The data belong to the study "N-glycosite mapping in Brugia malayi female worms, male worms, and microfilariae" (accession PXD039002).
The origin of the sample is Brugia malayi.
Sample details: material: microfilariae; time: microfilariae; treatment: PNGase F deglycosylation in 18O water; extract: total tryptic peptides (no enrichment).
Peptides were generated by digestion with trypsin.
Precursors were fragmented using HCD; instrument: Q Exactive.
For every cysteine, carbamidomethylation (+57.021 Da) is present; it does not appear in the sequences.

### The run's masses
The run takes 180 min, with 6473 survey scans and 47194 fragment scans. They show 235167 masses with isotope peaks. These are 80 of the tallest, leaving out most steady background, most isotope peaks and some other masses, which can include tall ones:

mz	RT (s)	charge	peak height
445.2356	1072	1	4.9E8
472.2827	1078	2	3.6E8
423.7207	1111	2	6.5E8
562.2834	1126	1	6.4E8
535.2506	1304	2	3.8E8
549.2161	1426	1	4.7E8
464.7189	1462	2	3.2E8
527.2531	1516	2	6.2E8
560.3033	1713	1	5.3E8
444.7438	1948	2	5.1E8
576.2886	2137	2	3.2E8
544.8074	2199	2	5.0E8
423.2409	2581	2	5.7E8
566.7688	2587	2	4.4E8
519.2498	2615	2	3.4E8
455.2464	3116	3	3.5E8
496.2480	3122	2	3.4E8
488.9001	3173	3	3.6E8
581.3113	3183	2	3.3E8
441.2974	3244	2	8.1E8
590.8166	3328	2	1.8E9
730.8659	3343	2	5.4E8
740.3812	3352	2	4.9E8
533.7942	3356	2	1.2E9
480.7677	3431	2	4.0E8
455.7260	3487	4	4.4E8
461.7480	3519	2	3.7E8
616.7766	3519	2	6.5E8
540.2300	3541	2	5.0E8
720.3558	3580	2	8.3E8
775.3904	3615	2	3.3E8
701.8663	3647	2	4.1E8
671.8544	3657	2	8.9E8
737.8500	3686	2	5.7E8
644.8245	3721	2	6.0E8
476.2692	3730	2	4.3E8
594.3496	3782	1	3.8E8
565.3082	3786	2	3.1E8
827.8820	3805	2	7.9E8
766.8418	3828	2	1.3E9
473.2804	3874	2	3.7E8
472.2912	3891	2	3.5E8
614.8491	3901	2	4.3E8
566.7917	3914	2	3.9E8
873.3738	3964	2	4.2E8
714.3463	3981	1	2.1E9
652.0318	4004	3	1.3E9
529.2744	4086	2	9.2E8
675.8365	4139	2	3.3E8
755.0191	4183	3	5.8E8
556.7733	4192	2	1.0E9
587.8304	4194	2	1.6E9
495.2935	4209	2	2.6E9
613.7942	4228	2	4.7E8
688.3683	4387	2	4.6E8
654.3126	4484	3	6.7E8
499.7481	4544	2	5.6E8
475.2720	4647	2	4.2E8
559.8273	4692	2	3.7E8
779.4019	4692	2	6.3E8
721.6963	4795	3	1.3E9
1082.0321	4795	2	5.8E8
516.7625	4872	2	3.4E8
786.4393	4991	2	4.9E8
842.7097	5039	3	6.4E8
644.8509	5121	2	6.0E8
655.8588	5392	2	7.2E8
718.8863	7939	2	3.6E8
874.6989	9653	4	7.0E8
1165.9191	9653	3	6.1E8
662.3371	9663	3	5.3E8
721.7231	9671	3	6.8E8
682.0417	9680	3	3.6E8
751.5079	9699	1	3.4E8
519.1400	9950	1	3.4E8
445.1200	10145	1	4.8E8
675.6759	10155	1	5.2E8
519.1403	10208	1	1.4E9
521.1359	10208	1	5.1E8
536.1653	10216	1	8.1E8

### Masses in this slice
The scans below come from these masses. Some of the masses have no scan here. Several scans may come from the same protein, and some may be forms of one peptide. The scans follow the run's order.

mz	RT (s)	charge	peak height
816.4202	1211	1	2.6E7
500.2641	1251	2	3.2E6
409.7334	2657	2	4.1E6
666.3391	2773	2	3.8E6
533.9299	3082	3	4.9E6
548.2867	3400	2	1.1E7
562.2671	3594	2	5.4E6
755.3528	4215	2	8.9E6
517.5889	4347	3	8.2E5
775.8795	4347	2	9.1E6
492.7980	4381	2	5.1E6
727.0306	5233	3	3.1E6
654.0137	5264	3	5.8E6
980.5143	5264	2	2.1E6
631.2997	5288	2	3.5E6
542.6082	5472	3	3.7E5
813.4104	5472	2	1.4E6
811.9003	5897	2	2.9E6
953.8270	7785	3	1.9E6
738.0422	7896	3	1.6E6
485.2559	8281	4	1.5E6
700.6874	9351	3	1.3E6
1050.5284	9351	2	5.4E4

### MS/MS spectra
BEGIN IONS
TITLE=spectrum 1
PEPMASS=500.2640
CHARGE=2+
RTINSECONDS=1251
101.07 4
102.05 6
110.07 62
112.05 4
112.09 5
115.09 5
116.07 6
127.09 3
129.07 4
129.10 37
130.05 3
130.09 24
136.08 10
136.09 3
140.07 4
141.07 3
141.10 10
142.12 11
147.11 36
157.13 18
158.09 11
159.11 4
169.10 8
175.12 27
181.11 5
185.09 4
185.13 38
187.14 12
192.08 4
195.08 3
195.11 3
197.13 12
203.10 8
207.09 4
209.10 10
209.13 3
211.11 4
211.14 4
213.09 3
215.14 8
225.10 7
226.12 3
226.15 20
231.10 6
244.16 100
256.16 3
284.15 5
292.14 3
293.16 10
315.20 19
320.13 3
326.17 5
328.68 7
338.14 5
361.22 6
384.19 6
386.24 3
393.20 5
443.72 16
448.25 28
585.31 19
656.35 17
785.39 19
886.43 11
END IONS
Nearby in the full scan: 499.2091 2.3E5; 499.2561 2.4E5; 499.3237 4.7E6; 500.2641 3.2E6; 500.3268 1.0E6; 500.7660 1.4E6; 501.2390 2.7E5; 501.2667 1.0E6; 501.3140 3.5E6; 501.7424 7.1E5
Putative peptide: ITEAHSSVR - 99%
Peak labels: 102.05 -> imm(E), 110.07 -> imm(H), 112.09 -> imm(R-NH3), 158.09 -> y1-NH3, 175.12 -> y1, 187.14 -> a2, 197.13 -> b2-H2O, 215.14 -> b2, 284.15 -> y5-H2O 2+, 293.16 -> y5 2+, 320.13 -> int. EAH-H2O, 326.17 -> b3-H2O, 328.68 -> y6 2+, 338.14 -> int. EAH, 361.22 -> y3, 384.19 -> y7-H2O 2+, 393.20 -> y7 2+, 443.72 -> y8 2+, 448.25 -> y4, 585.31 -> y5, 656.35 -> y6, 785.39 -> y7, 886.43 -> y8

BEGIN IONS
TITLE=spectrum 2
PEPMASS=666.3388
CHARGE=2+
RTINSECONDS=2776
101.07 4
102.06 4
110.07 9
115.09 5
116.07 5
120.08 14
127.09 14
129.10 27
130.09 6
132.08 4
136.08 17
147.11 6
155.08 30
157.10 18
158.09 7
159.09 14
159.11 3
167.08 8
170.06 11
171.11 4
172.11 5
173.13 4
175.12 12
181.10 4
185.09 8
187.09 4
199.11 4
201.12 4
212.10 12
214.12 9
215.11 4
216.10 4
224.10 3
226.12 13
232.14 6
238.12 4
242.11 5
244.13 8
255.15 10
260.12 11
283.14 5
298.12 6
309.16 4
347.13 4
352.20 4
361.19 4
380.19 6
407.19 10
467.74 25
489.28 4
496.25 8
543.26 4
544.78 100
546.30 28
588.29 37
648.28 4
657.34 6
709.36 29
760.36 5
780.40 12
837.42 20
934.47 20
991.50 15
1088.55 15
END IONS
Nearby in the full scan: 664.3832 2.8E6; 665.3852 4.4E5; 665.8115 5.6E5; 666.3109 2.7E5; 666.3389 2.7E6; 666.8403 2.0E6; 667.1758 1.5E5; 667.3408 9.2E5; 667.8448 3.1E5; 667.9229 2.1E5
Putative peptide: GVSPGPGAYGGSIGR - 99%
Peak labels: 127.09 -> int. PG-CO, 129.10 -> a2, 136.08 -> imm(Y), 155.08 -> int. PG, 157.10 -> b2, 158.09 -> y1-NH3, 167.08 -> int. SP-H2O, 171.11 -> int. IG, 173.13 -> int. SI-CO, 175.12 -> y1, 185.09 -> int. SP, 201.12 -> int. SI, 212.10 -> int. GPG, 215.11 -> y2-NH3, 224.10 -> int. SPG-H2O, 226.12 -> b3-H2O, 232.14 -> y2, 242.11 -> int. SPG, 244.13 -> b3, 283.14 -> int. GPGA, 309.16 -> int. PGPG, 380.19 -> b5-H2O, 467.74 -> y10 2+, 489.28 -> y5, 496.25 -> y11 2+, 543.26 -> int. PGPGAY, 544.78 -> y12 2+, 546.30 -> y6, 588.29 -> y13 2+, 657.34 -> precursor-H2O 2+, 709.36 -> y7, 780.40 -> y8, 837.42 -> y9, 934.47 -> y10, 991.50 -> y11, 1088.55 -> y12

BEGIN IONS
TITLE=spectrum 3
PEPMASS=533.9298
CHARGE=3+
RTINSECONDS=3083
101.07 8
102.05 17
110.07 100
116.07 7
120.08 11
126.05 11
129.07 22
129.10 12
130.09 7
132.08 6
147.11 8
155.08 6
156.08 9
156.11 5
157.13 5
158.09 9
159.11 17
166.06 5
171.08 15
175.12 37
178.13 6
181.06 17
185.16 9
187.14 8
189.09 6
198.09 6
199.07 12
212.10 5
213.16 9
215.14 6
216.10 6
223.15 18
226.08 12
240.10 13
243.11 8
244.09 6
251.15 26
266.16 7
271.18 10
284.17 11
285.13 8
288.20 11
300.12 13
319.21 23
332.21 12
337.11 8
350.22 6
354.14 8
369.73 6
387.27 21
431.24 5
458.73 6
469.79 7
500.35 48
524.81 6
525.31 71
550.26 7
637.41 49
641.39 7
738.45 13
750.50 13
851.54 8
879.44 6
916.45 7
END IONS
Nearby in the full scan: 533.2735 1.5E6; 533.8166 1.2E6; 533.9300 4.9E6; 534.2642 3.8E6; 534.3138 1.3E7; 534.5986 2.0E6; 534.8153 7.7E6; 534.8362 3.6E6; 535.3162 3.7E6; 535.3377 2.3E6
Putative peptide: EQNQALNEELFHK - 90%
Peak labels: 101.07 -> imm(Q), 102.05 -> a1, 110.07 -> imm(H), 120.08 -> imm(F), 129.10 -> y1-H2O, 130.09 -> y1-NH3, 147.11 -> y1, 240.10 -> b2-H2O, 266.16 -> y2-H2O, 284.17 -> y2, 354.14 -> b3-H2O, 431.24 -> y3, 458.73 -> y7 2+, 916.45 -> y7

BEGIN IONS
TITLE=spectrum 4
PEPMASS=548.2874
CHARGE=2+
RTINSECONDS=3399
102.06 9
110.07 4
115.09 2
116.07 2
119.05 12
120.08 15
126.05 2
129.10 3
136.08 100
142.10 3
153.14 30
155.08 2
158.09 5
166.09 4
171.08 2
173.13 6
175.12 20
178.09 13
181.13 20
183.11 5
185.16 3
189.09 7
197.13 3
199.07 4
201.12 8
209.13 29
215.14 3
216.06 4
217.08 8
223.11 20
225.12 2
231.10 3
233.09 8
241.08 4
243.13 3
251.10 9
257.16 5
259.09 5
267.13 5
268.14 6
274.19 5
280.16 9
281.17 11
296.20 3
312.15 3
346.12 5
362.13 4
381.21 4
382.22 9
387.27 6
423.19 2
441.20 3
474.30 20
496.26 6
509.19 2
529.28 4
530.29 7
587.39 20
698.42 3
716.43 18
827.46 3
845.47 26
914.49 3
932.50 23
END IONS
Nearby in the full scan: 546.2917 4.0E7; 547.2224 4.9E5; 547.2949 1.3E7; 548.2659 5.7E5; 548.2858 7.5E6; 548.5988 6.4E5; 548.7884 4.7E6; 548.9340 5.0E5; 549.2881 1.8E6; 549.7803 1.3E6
Putative peptide: YSEELSLVR - 99%
Peak labels: 102.06 -> imm(E), 136.08 -> imm(Y), 158.09 -> y1-NH3, 173.13 -> int. LS-CO, 175.12 -> y1, 183.11 -> int. LS-H2O, 189.09 -> int. SE-CO, 199.07 -> int. SE-H2O, 201.12 -> int. LS, 215.14 -> int. EL-CO, 217.08 -> int. SE, 223.11 -> a2, 225.12 -> int. EL-H2O, 231.10 -> int. EE-CO, 233.09 -> b2-H2O, 241.08 -> int. EE-H2O, 243.13 -> int. EL, 251.10 -> b2, 257.16 -> y2-NH3, 259.09 -> int. EE, 274.19 -> y2, 346.12 -> int. SEE, 362.13 -> b3-H2O, 387.27 -> y3, 474.30 -> y4, 509.19 -> b4, 587.39 -> y5, 698.42 -> y6-H2O, 716.43 -> y6, 827.46 -> y7-H2O, 845.47 -> y7, 914.49 -> y8-H2O, 932.50 -> y8

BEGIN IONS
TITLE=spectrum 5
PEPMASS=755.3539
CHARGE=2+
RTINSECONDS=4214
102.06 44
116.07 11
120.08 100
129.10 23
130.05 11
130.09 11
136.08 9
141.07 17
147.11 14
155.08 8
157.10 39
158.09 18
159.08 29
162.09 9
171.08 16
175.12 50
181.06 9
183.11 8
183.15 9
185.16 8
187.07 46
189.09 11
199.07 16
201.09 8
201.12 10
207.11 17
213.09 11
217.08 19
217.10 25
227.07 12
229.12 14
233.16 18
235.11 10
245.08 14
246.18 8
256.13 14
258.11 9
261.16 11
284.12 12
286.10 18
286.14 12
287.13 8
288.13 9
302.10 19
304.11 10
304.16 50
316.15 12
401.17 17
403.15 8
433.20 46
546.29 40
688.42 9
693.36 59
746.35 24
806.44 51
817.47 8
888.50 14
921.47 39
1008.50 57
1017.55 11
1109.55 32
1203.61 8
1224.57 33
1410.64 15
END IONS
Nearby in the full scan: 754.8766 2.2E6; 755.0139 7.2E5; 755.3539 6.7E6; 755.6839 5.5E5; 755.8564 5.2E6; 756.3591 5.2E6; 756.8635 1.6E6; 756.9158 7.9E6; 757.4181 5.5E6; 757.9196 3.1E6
Putative peptide: VGEDTSDLFIEER - 99%
Peak labels: 102.06 -> imm(E), 120.08 -> imm(F), 129.10 -> a2, 157.10 -> b2, 158.09 -> y1-NH3, 159.08 -> int. GE-CO, 171.08 -> int. TS-H2O, 175.12 -> y1, 187.07 -> int. GE, 189.09 -> int. TS, 199.07 -> int. DT-H2O, 201.12 -> int. DL-CO, 217.08 -> int. DT, 227.07 -> int. ED-H2O, 229.12 -> int. DL, 233.16 -> int. LF-CO, 245.08 -> int. ED, 261.16 -> int. LF, 286.10 -> int. DTS-H2O, 286.14 -> b3, 287.13 -> y2-NH3, 302.10 -> int. GED, 304.11 -> int. DTS, 304.16 -> y2, 316.15 -> int. SDL, 401.17 -> b4, 403.15 -> int. GEDT, 433.20 -> y3, 546.29 -> y4, 693.36 -> y5, 746.35 -> precursor-H2O 2+, 806.44 -> y6, 921.47 -> y7, 1008.50 -> y8, 1109.55 -> y9, 1224.57 -> y10, 1410.64 -> y12

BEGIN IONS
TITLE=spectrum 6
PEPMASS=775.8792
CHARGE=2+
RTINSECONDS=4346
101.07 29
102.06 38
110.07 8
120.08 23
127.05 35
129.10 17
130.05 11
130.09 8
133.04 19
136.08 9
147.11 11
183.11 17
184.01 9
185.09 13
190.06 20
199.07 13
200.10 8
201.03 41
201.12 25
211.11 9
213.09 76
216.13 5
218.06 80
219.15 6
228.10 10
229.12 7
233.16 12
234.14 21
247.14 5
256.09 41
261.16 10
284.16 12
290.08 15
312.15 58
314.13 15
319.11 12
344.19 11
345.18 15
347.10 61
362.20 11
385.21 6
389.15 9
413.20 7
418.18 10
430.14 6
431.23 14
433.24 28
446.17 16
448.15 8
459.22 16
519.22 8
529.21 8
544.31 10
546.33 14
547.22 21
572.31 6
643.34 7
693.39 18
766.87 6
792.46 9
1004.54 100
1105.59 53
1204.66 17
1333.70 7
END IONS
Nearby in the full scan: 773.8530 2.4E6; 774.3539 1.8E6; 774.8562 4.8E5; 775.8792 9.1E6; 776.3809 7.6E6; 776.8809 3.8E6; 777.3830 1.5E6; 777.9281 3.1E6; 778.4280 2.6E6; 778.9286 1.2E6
Putative peptide: GCEVTPDVFLAQSK - 99%
Peak labels: 101.07 -> imm(Q), 102.06 -> imm(E), 120.08 -> imm(F), 129.10 -> y1-H2O, 130.09 -> y1-NH3, 133.04 -> imm(C(cam)), 147.11 -> y1, 183.11 -> int. VT-H2O, 185.09 -> int. PD-CO, 190.06 -> a2, 200.10 -> int. AQ, 201.12 -> int. VT, 211.11 -> int. EV-H2O, 213.09 -> int. PD, 216.13 -> y2-H2O, 218.06 -> b2, 219.15 -> int. VF-CO, 229.12 -> int. EV, 233.16 -> int. FL-CO, 234.14 -> y2, 247.14 -> int. VF, 261.16 -> int. FL, 290.08 -> int. CE, 312.15 -> int. PDV, 314.13 -> int. TPD, 319.11 -> a3, 344.19 -> y3-H2O, 345.18 -> y3-NH3, 347.10 -> b3, 362.20 -> y3, 389.15 -> int. CEV, 413.20 -> int. VTPD, 418.18 -> a4, 433.24 -> y4, 446.17 -> b4, 459.22 -> int. PDVF, 519.22 -> a5, 529.21 -> b5-H2O, 546.33 -> y5, 547.22 -> b5, 572.31 -> int. PDVFL, 643.34 -> int. PDVFLA, 693.39 -> y6, 766.87 -> precursor-H2O 2+, 792.46 -> y7, 1004.54 -> y9, 1105.59 -> y10, 1204.66 -> y11, 1333.70 -> y12

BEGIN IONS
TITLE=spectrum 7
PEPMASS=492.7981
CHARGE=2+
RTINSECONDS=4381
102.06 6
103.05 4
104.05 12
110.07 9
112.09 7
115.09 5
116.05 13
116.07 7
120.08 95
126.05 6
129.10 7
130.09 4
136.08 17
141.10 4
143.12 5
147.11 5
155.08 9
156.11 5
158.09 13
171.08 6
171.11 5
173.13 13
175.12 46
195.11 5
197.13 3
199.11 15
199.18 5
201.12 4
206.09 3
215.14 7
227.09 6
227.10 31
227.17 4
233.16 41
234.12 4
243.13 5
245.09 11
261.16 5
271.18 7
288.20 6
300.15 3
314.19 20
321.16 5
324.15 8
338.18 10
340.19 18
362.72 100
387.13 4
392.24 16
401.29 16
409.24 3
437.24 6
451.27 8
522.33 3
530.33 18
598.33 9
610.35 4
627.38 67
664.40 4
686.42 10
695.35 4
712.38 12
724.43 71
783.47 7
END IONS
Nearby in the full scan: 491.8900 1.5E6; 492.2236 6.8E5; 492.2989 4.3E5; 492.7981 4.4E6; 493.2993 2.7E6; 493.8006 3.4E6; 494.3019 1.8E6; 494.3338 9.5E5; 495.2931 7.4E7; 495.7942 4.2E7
Putative peptide: FIPPELLR - 95%
Peak labels: 102.06 -> imm(E), 112.09 -> imm(R-NH3), 120.08 -> imm(F), 158.09 -> y1-NH3, 175.12 -> y1, 195.11 -> int. PP, 199.11 -> int. PE-CO, 199.18 -> int. LL-CO, 215.14 -> int. EL-CO, 227.10 -> int. PE, 227.17 -> int. LL, 233.16 -> a2, 243.13 -> int. EL, 261.16 -> b2, 271.18 -> y2-NH3, 288.20 -> y2, 314.19 -> y5 2+, 324.15 -> int. PPE, 340.19 -> int. PEL, 362.72 -> y6 2+, 401.29 -> y3, 437.24 -> int. IPPE, 530.33 -> y4, 610.35 -> y5-NH3, 627.38 -> y5, 724.43 -> y6

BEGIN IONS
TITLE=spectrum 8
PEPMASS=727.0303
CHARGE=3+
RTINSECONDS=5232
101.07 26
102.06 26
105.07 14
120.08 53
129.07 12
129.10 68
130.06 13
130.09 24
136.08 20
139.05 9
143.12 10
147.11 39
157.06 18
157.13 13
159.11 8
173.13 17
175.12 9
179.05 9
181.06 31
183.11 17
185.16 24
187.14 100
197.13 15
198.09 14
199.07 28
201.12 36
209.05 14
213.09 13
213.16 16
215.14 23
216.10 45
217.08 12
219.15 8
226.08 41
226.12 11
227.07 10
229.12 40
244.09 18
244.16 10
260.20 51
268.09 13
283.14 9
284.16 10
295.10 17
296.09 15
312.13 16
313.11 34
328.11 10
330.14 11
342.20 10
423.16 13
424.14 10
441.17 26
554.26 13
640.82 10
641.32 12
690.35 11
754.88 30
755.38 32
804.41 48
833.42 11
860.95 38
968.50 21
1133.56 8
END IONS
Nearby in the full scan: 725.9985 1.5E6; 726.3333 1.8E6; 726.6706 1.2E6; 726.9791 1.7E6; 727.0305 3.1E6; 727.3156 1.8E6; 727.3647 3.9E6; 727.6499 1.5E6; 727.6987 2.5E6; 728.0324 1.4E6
Putative peptide: ENSQLVEVFGDKTDELDLK - 99%
Peak labels: 101.07 -> imm(Q), 102.06 -> a1, 120.08 -> imm(F), 129.10 -> y1-H2O, 130.09 -> y1-NH3, 147.11 -> y1, 216.10 -> a2, 226.08 -> b2-H2O, 227.07 -> b2-NH3, 244.09 -> b2, 260.20 -> y2, 312.13 -> int. NSQ-H2O, 313.11 -> b3-H2O, 330.14 -> int. NSQ, 342.20 -> int. LVE, 441.17 -> b4-H2O, 554.26 -> b5-H2O, 640.82 -> y11 2+, 641.32 -> y11 2+ isotope, 690.35 -> y12 2+, 754.88 -> y13 2+, 755.38 -> y13 2+ isotope, 804.41 -> y14 2+, 833.42 -> y7, 860.95 -> y15 2+, 968.50 -> y17 2+, 1133.56 -> y10

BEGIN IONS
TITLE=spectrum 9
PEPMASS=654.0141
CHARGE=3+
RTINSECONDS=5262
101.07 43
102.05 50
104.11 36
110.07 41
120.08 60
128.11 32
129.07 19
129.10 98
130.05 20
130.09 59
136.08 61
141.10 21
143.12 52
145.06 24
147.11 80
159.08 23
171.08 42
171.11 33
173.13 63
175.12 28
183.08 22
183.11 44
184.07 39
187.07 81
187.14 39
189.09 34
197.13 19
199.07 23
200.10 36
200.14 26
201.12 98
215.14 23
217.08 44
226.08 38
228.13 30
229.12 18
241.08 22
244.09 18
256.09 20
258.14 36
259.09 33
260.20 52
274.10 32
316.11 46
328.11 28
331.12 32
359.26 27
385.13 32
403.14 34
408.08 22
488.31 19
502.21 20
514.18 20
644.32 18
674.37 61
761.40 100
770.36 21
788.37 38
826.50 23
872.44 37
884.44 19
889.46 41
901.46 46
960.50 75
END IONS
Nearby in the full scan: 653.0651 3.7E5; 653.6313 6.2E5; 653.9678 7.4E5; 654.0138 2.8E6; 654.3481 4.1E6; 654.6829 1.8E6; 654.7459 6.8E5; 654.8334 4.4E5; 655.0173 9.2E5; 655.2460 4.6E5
Putative peptide: VTSENISGLVAQSGEEVLK - 99%
Peak labels: 101.07 -> imm(Q), 102.05 -> imm(E), 129.10 -> y1-H2O, 130.09 -> y1-NH3, 147.11 -> y1, 173.13 -> a2, 183.11 -> b2-H2O, 201.12 -> b2, 256.09 -> int. SGE-H2O, 258.14 -> int. ISG, 260.20 -> y2, 274.10 -> int. SGE, 316.11 -> int. GEE, 331.12 -> int. SEN, 359.26 -> y3, 403.14 -> int. SGEE, 488.31 -> y4, 644.32 -> b6, 674.37 -> y6, 761.40 -> y7, 770.36 -> b8-H2O, 788.37 -> b8, 872.44 -> y8-NH3, 889.46 -> y8, 901.46 -> b9, 960.50 -> y9

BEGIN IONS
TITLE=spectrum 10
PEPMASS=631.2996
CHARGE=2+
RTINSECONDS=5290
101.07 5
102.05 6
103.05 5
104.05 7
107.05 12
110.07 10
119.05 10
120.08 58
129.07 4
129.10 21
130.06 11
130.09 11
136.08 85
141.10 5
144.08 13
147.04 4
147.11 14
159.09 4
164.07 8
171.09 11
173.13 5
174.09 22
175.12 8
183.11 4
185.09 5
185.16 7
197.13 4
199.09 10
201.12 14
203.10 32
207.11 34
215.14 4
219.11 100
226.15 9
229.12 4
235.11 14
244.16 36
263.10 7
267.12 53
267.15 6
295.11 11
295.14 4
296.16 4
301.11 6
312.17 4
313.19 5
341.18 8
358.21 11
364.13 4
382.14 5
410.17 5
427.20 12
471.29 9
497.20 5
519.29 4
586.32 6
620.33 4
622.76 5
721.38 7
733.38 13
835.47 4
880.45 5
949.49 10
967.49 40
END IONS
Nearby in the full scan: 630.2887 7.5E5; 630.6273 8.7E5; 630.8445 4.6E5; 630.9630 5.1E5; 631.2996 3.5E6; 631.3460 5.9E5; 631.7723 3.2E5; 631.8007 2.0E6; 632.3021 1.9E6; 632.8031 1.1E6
Putative peptide: YMSFFDINPK - 99%
Peak labels: 104.05 -> imm(M), 120.08 -> imm(F), 129.10 -> y1-H2O, 130.09 -> y1-NH3, 136.08 -> imm(Y), 147.11 -> y1, 201.12 -> int. DI-CO, 207.11 -> int. SF-CO, 226.15 -> y2-H2O, 229.12 -> int. DI, 235.11 -> int. SF, 244.16 -> y2, 263.10 -> int. FD, 267.12 -> a2, 267.15 -> int. FF-CO, 295.11 -> b2, 295.14 -> int. FF, 341.18 -> y3-NH3, 358.21 -> y3, 364.13 -> b3-H2O, 382.14 -> b3, 410.17 -> int. FFD, 471.29 -> y4, 497.20 -> int. SFFD, 586.32 -> y5, 733.38 -> y6, 880.45 -> y7, 967.49 -> y8

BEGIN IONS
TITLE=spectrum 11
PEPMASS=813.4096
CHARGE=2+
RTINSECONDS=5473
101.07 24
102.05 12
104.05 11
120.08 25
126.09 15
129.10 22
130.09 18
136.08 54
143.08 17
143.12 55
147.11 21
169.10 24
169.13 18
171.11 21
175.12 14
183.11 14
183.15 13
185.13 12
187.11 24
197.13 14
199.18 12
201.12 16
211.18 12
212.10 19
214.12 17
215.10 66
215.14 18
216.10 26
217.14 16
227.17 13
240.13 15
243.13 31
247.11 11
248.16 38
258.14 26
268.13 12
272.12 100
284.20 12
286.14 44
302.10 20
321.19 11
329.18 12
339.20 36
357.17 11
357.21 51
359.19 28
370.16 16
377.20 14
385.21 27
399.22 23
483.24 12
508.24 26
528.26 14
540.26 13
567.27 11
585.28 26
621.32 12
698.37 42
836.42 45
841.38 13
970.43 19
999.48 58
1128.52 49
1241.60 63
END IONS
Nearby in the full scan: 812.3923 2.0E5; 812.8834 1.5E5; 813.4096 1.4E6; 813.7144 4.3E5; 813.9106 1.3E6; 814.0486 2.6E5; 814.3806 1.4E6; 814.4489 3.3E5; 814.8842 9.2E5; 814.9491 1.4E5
Putative peptide: VDGILEYSQLMETK - 99%
Peak labels: 101.07 -> imm(Q), 102.05 -> imm(E), 104.05 -> imm(M), 129.10 -> y1-H2O, 130.09 -> y1-NH3, 136.08 -> imm(Y), 143.12 -> int. GI-CO, 147.11 -> y1, 171.11 -> int. GI, 187.11 -> a2, 199.18 -> int. IL-CO, 215.10 -> b2, 215.14 -> int. LE-CO, 216.10 -> int. SQ, 227.17 -> int. IL, 243.13 -> int. LE, 248.16 -> y2, 272.12 -> b3, 284.20 -> int. GIL, 286.14 -> int. DGI, 329.18 -> int. SQL, 357.21 -> a4, 359.19 -> y3-H2O, 377.20 -> y3, 385.21 -> b4, 399.22 -> int. DGIL, 508.24 -> y4, 621.32 -> y5, 836.42 -> y7, 999.48 -> y8, 1128.52 -> y9, 1241.60 -> y10

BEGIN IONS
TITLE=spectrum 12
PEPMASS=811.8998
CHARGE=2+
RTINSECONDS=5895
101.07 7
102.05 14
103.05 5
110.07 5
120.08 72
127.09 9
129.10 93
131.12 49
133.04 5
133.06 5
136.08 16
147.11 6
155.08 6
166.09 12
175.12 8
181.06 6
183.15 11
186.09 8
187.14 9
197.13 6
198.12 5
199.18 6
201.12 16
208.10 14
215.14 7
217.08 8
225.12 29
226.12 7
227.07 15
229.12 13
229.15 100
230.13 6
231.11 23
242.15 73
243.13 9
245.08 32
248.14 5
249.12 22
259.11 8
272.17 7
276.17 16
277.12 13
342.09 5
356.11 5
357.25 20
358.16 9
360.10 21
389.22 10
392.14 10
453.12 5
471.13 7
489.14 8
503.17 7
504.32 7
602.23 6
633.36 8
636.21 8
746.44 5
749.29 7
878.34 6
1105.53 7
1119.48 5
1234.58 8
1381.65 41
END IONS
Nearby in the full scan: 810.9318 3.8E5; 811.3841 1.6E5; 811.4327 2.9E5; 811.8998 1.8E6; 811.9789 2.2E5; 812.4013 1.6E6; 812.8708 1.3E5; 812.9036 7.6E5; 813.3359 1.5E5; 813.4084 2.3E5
Putative peptide: IQFEDEDIEFKPL - 99%
Peak labels: 101.07 -> imm(Q), 102.05 -> imm(E), 120.08 -> imm(F), 225.12 -> b2-NH3, 229.15 -> y2, 242.15 -> b2, 342.09 -> int. DED-H2O, 357.25 -> y3, 358.16 -> int. EDI, 360.10 -> int. DED, 389.22 -> b3, 392.14 -> int. FED, 489.14 -> int. EDED, 504.32 -> y4, 633.36 -> y5, 746.44 -> y6, 1105.53 -> y9, 1119.48 -> b9, 1234.58 -> y10, 1381.65 -> y11

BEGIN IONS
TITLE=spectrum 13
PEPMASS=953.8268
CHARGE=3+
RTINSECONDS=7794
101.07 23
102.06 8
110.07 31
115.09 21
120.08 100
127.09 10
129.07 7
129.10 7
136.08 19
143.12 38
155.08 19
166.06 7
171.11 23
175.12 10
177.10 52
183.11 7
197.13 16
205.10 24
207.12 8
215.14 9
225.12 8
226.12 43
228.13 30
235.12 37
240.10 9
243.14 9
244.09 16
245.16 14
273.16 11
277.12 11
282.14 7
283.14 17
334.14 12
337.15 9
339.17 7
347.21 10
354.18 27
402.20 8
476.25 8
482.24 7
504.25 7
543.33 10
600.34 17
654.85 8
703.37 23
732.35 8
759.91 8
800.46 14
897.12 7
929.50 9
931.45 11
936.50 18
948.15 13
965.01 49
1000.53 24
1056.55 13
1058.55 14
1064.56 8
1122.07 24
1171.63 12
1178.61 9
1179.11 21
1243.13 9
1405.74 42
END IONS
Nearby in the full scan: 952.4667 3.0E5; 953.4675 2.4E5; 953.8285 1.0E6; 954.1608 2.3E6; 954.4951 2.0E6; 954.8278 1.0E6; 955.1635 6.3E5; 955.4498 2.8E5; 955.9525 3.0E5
Putative peptide: GLGFELDQAGPQQLPHLEESIGPGTLR - 99%
Peak labels: 101.07 -> imm(Q), 102.06 -> imm(E), 110.07 -> imm(H), 120.08 -> imm(F), 127.09 -> int. GP-CO, 129.07 -> int. AG, 143.12 -> a2, 155.08 -> int. GP, 171.11 -> b2, 175.12 -> y1, 177.10 -> int. GF-CO, 197.13 -> int. TL-H2O, 205.10 -> int. GF, 207.12 -> int. PH-CO, 215.14 -> int. TL, 226.12 -> int. PQ, 228.13 -> b3, 235.12 -> int. PH, 244.09 -> int. DQ, 277.12 -> int. FE, 283.14 -> int. GPQ, 334.14 -> int. GFE, 354.18 -> int. PQQ, 476.25 -> a5, 504.25 -> b5, 543.33 -> y5, 600.34 -> y6, 654.85 -> y12 2+, 703.37 -> y13 2+, 732.35 -> b7, 759.91 -> y14 2+, 800.46 -> y8, 897.12 -> y25 3+, 929.50 -> y9, 931.45 -> b9, 936.50 -> y17 2+, 948.15 -> precursor-NH3 3+, 965.01 -> y18 2+, 1000.53 -> y19 2+, 1058.55 -> y10, 1064.56 -> y20 2+, 1122.07 -> y21 2+, 1171.63 -> y11, 1178.61 -> y22 2+, 1179.11 -> y22 2+ isotope, 1243.13 -> y23 2+, 1405.74 -> y13

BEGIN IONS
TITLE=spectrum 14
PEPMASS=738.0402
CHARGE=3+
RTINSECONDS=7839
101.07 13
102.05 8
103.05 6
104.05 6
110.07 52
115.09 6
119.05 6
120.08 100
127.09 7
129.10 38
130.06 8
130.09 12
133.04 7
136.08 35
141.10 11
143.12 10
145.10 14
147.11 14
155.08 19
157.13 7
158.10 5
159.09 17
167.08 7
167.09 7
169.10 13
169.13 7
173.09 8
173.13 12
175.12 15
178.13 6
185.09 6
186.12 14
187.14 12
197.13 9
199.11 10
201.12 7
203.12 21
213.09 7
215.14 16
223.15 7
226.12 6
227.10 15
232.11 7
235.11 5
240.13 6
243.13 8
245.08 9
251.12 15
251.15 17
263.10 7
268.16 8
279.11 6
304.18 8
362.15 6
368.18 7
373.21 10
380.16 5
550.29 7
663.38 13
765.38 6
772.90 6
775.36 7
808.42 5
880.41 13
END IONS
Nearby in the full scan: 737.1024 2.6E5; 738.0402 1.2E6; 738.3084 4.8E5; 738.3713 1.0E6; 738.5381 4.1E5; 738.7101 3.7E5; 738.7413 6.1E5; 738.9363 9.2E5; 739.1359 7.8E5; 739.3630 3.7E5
Putative peptide: HLAVELPPDFNVDEFVSQR - 90%
Peak labels: 101.07 -> imm(Q), 102.05 -> imm(E), 110.07 -> imm(H), 120.08 -> imm(F), 175.12 -> y1, 223.15 -> a2, 251.15 -> b2, 304.18 -> b3-H2O, 550.29 -> b5, 663.38 -> b6, 765.38 -> y6, 775.36 -> y13 2+, 880.41 -> y7

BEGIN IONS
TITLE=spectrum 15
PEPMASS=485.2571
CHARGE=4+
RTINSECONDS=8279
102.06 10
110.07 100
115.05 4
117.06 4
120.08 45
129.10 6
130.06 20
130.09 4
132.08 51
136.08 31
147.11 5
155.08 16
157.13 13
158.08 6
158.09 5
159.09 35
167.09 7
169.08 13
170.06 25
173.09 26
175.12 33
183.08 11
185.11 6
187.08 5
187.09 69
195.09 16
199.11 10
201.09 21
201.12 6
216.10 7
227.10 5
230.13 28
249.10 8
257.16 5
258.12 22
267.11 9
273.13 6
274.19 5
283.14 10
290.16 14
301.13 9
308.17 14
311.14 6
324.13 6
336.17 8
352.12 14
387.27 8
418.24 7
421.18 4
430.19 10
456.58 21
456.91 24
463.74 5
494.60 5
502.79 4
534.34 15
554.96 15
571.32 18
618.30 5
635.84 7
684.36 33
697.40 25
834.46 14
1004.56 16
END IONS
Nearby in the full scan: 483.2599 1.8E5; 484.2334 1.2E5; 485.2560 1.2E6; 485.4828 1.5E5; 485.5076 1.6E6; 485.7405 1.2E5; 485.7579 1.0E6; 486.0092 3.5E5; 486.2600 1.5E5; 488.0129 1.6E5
Putative peptide: AWEALPEHGIHYFIVR - 99%
Peak labels: 102.06 -> imm(E), 110.07 -> imm(H), 120.08 -> imm(F), 136.08 -> imm(Y), 158.09 -> y1-NH3, 159.09 -> imm(W), 167.09 -> int. HG-CO, 173.09 -> int. EA-CO, 175.12 -> y1, 183.08 -> int. EA-H2O, 195.09 -> int. HG, 199.11 -> int. PE-CO, 201.09 -> int. EA, 227.10 -> int. PE, 230.13 -> a2, 249.10 -> int. EH-H2O, 257.16 -> y2-NH3, 258.12 -> b2, 267.11 -> int. EH, 273.13 -> int. HY-CO, 274.19 -> y2, 283.14 -> int. YF-CO, 301.13 -> int. HY, 308.17 -> int. HGI, 311.14 -> int. YF, 324.13 -> int. EHG, 387.27 -> y3, 421.18 -> int. PEHG, 456.58 -> y11 3+, 456.91 -> y11 3+ isotope, 502.79 -> y8 2+, 534.34 -> y4, 571.32 -> y9 2+, 635.84 -> y10 2+, 684.36 -> y11 2+, 697.40 -> y5, 834.46 -> y6, 1004.56 -> y8

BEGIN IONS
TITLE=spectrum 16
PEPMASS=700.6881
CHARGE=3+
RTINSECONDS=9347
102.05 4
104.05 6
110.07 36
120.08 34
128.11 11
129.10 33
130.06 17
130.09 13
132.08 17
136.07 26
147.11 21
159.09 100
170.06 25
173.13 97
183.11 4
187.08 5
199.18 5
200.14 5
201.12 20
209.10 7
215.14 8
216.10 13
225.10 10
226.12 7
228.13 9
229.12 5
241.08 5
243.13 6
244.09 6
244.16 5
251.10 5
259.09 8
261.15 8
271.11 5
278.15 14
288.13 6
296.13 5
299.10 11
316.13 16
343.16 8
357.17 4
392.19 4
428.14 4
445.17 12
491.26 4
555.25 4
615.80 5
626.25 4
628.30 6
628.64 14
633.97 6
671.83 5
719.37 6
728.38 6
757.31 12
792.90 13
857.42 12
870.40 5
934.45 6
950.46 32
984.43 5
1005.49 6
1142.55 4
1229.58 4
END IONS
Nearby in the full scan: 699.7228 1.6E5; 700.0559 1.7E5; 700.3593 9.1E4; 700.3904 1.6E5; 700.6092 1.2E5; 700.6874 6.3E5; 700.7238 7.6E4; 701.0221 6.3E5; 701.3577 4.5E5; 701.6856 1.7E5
Putative peptide: SIWEEIISHASQDINVMK - 99%
Peak labels: 102.05 -> imm(E), 104.05 -> imm(M), 110.07 -> imm(H), 129.10 -> y1-H2O, 130.09 -> y1-NH3, 147.11 -> y1, 159.09 -> imm(W), 173.13 -> a2, 183.11 -> b2-H2O, 200.14 -> int. IN-CO, 201.12 -> b2, 209.10 -> int. HA, 215.14 -> int. EI-CO, 225.10 -> int. SH, 228.13 -> int. IN, 229.12 -> int. DI, 241.08 -> int. EE-H2O, 243.13 -> int. EI, 244.09 -> int. QD, 259.09 -> int. EE, 278.15 -> y2, 288.13 -> int. WE-CO, 296.13 -> int. SHA, 316.13 -> int. WE, 343.16 -> int. DIN, 357.17 -> int. QDI, 445.17 -> int. WEE, 491.26 -> y4, 633.97 -> y16 3+, 671.83 -> y12 2+, 719.37 -> y6, 728.38 -> y13 2+, 792.90 -> y14 2+, 857.42 -> y15 2+, 934.45 -> y8, 950.46 -> y16 2+, 1005.49 -> y9, 1142.55 -> y10, 1229.58 -> y11

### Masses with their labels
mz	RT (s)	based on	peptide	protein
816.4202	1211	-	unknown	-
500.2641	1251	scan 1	ITEAHSSVR	bma-unc-112
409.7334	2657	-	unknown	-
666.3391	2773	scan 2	GVSPGPGAYGGSIGR	bma-unc-112
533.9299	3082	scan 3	EQNQALNEELFHK	bma-unc-112
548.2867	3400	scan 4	YSEELSLVR	bma-unc-112
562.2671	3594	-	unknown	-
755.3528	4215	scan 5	VGEDTSDLFIEER	bma-xpo-1
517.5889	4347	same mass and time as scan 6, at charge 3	GCEVTPDVFLAQSK	bma-unc-112
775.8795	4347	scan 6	GCEVTPDVFLAQSK	bma-unc-112
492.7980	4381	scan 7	FIPPELLR	bma-unc-112
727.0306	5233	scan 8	ENSQLVEVFGDKTDELDLK	bma-xpo-1
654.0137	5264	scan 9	VTSENISGLVAQSGEEVLK	bma-xpo-1
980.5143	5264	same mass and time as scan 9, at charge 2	VTSENISGLVAQSGEEVLK	bma-xpo-1
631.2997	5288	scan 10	YMSFFDINPK	bma-unc-112
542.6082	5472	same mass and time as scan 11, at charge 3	VDGILEYSQLMETK	bma-xpo-1
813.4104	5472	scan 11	VDGILEYSQLMETK	bma-xpo-1
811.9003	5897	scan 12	IQFEDEDIEFKPL	bma-unc-112
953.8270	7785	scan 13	GLGFELDQAGPQQLPHLEESIGPGTLR	bma-unc-112
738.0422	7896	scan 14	HLAVELPPDFNVDEFVSQR	bma-unc-112
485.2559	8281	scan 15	AWEALPEHGIHYFIVR	bma-unc-112
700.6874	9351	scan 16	SIWEEIISHASQDINVMK	bma-xpo-1
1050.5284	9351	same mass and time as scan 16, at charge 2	SIWEEIISHASQDINVMK	bma-xpo-1

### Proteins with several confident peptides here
- Scans 1, 2, 3, 4, 6, 7, 10, 12, 13, 14 and 15: 11 peptides of BMA-UNC-112 (bma-unc-112, A0A0K0J7L2). These scans cover residues 131-147, 149-175, 223-237, 313-322, 456-469, 544-562, 577-585, 599-614, 664-676 and 699-711 of its 717 residues.
- Scans 5, 8, 9, 11 and 16: 5 peptides of BMA-XPO-1 (bma-xpo-1, A0A0H5S453). These scans cover residues 60-73, 335-353, 674-691, 734-752 and 1038-1050 of its 1080 residues.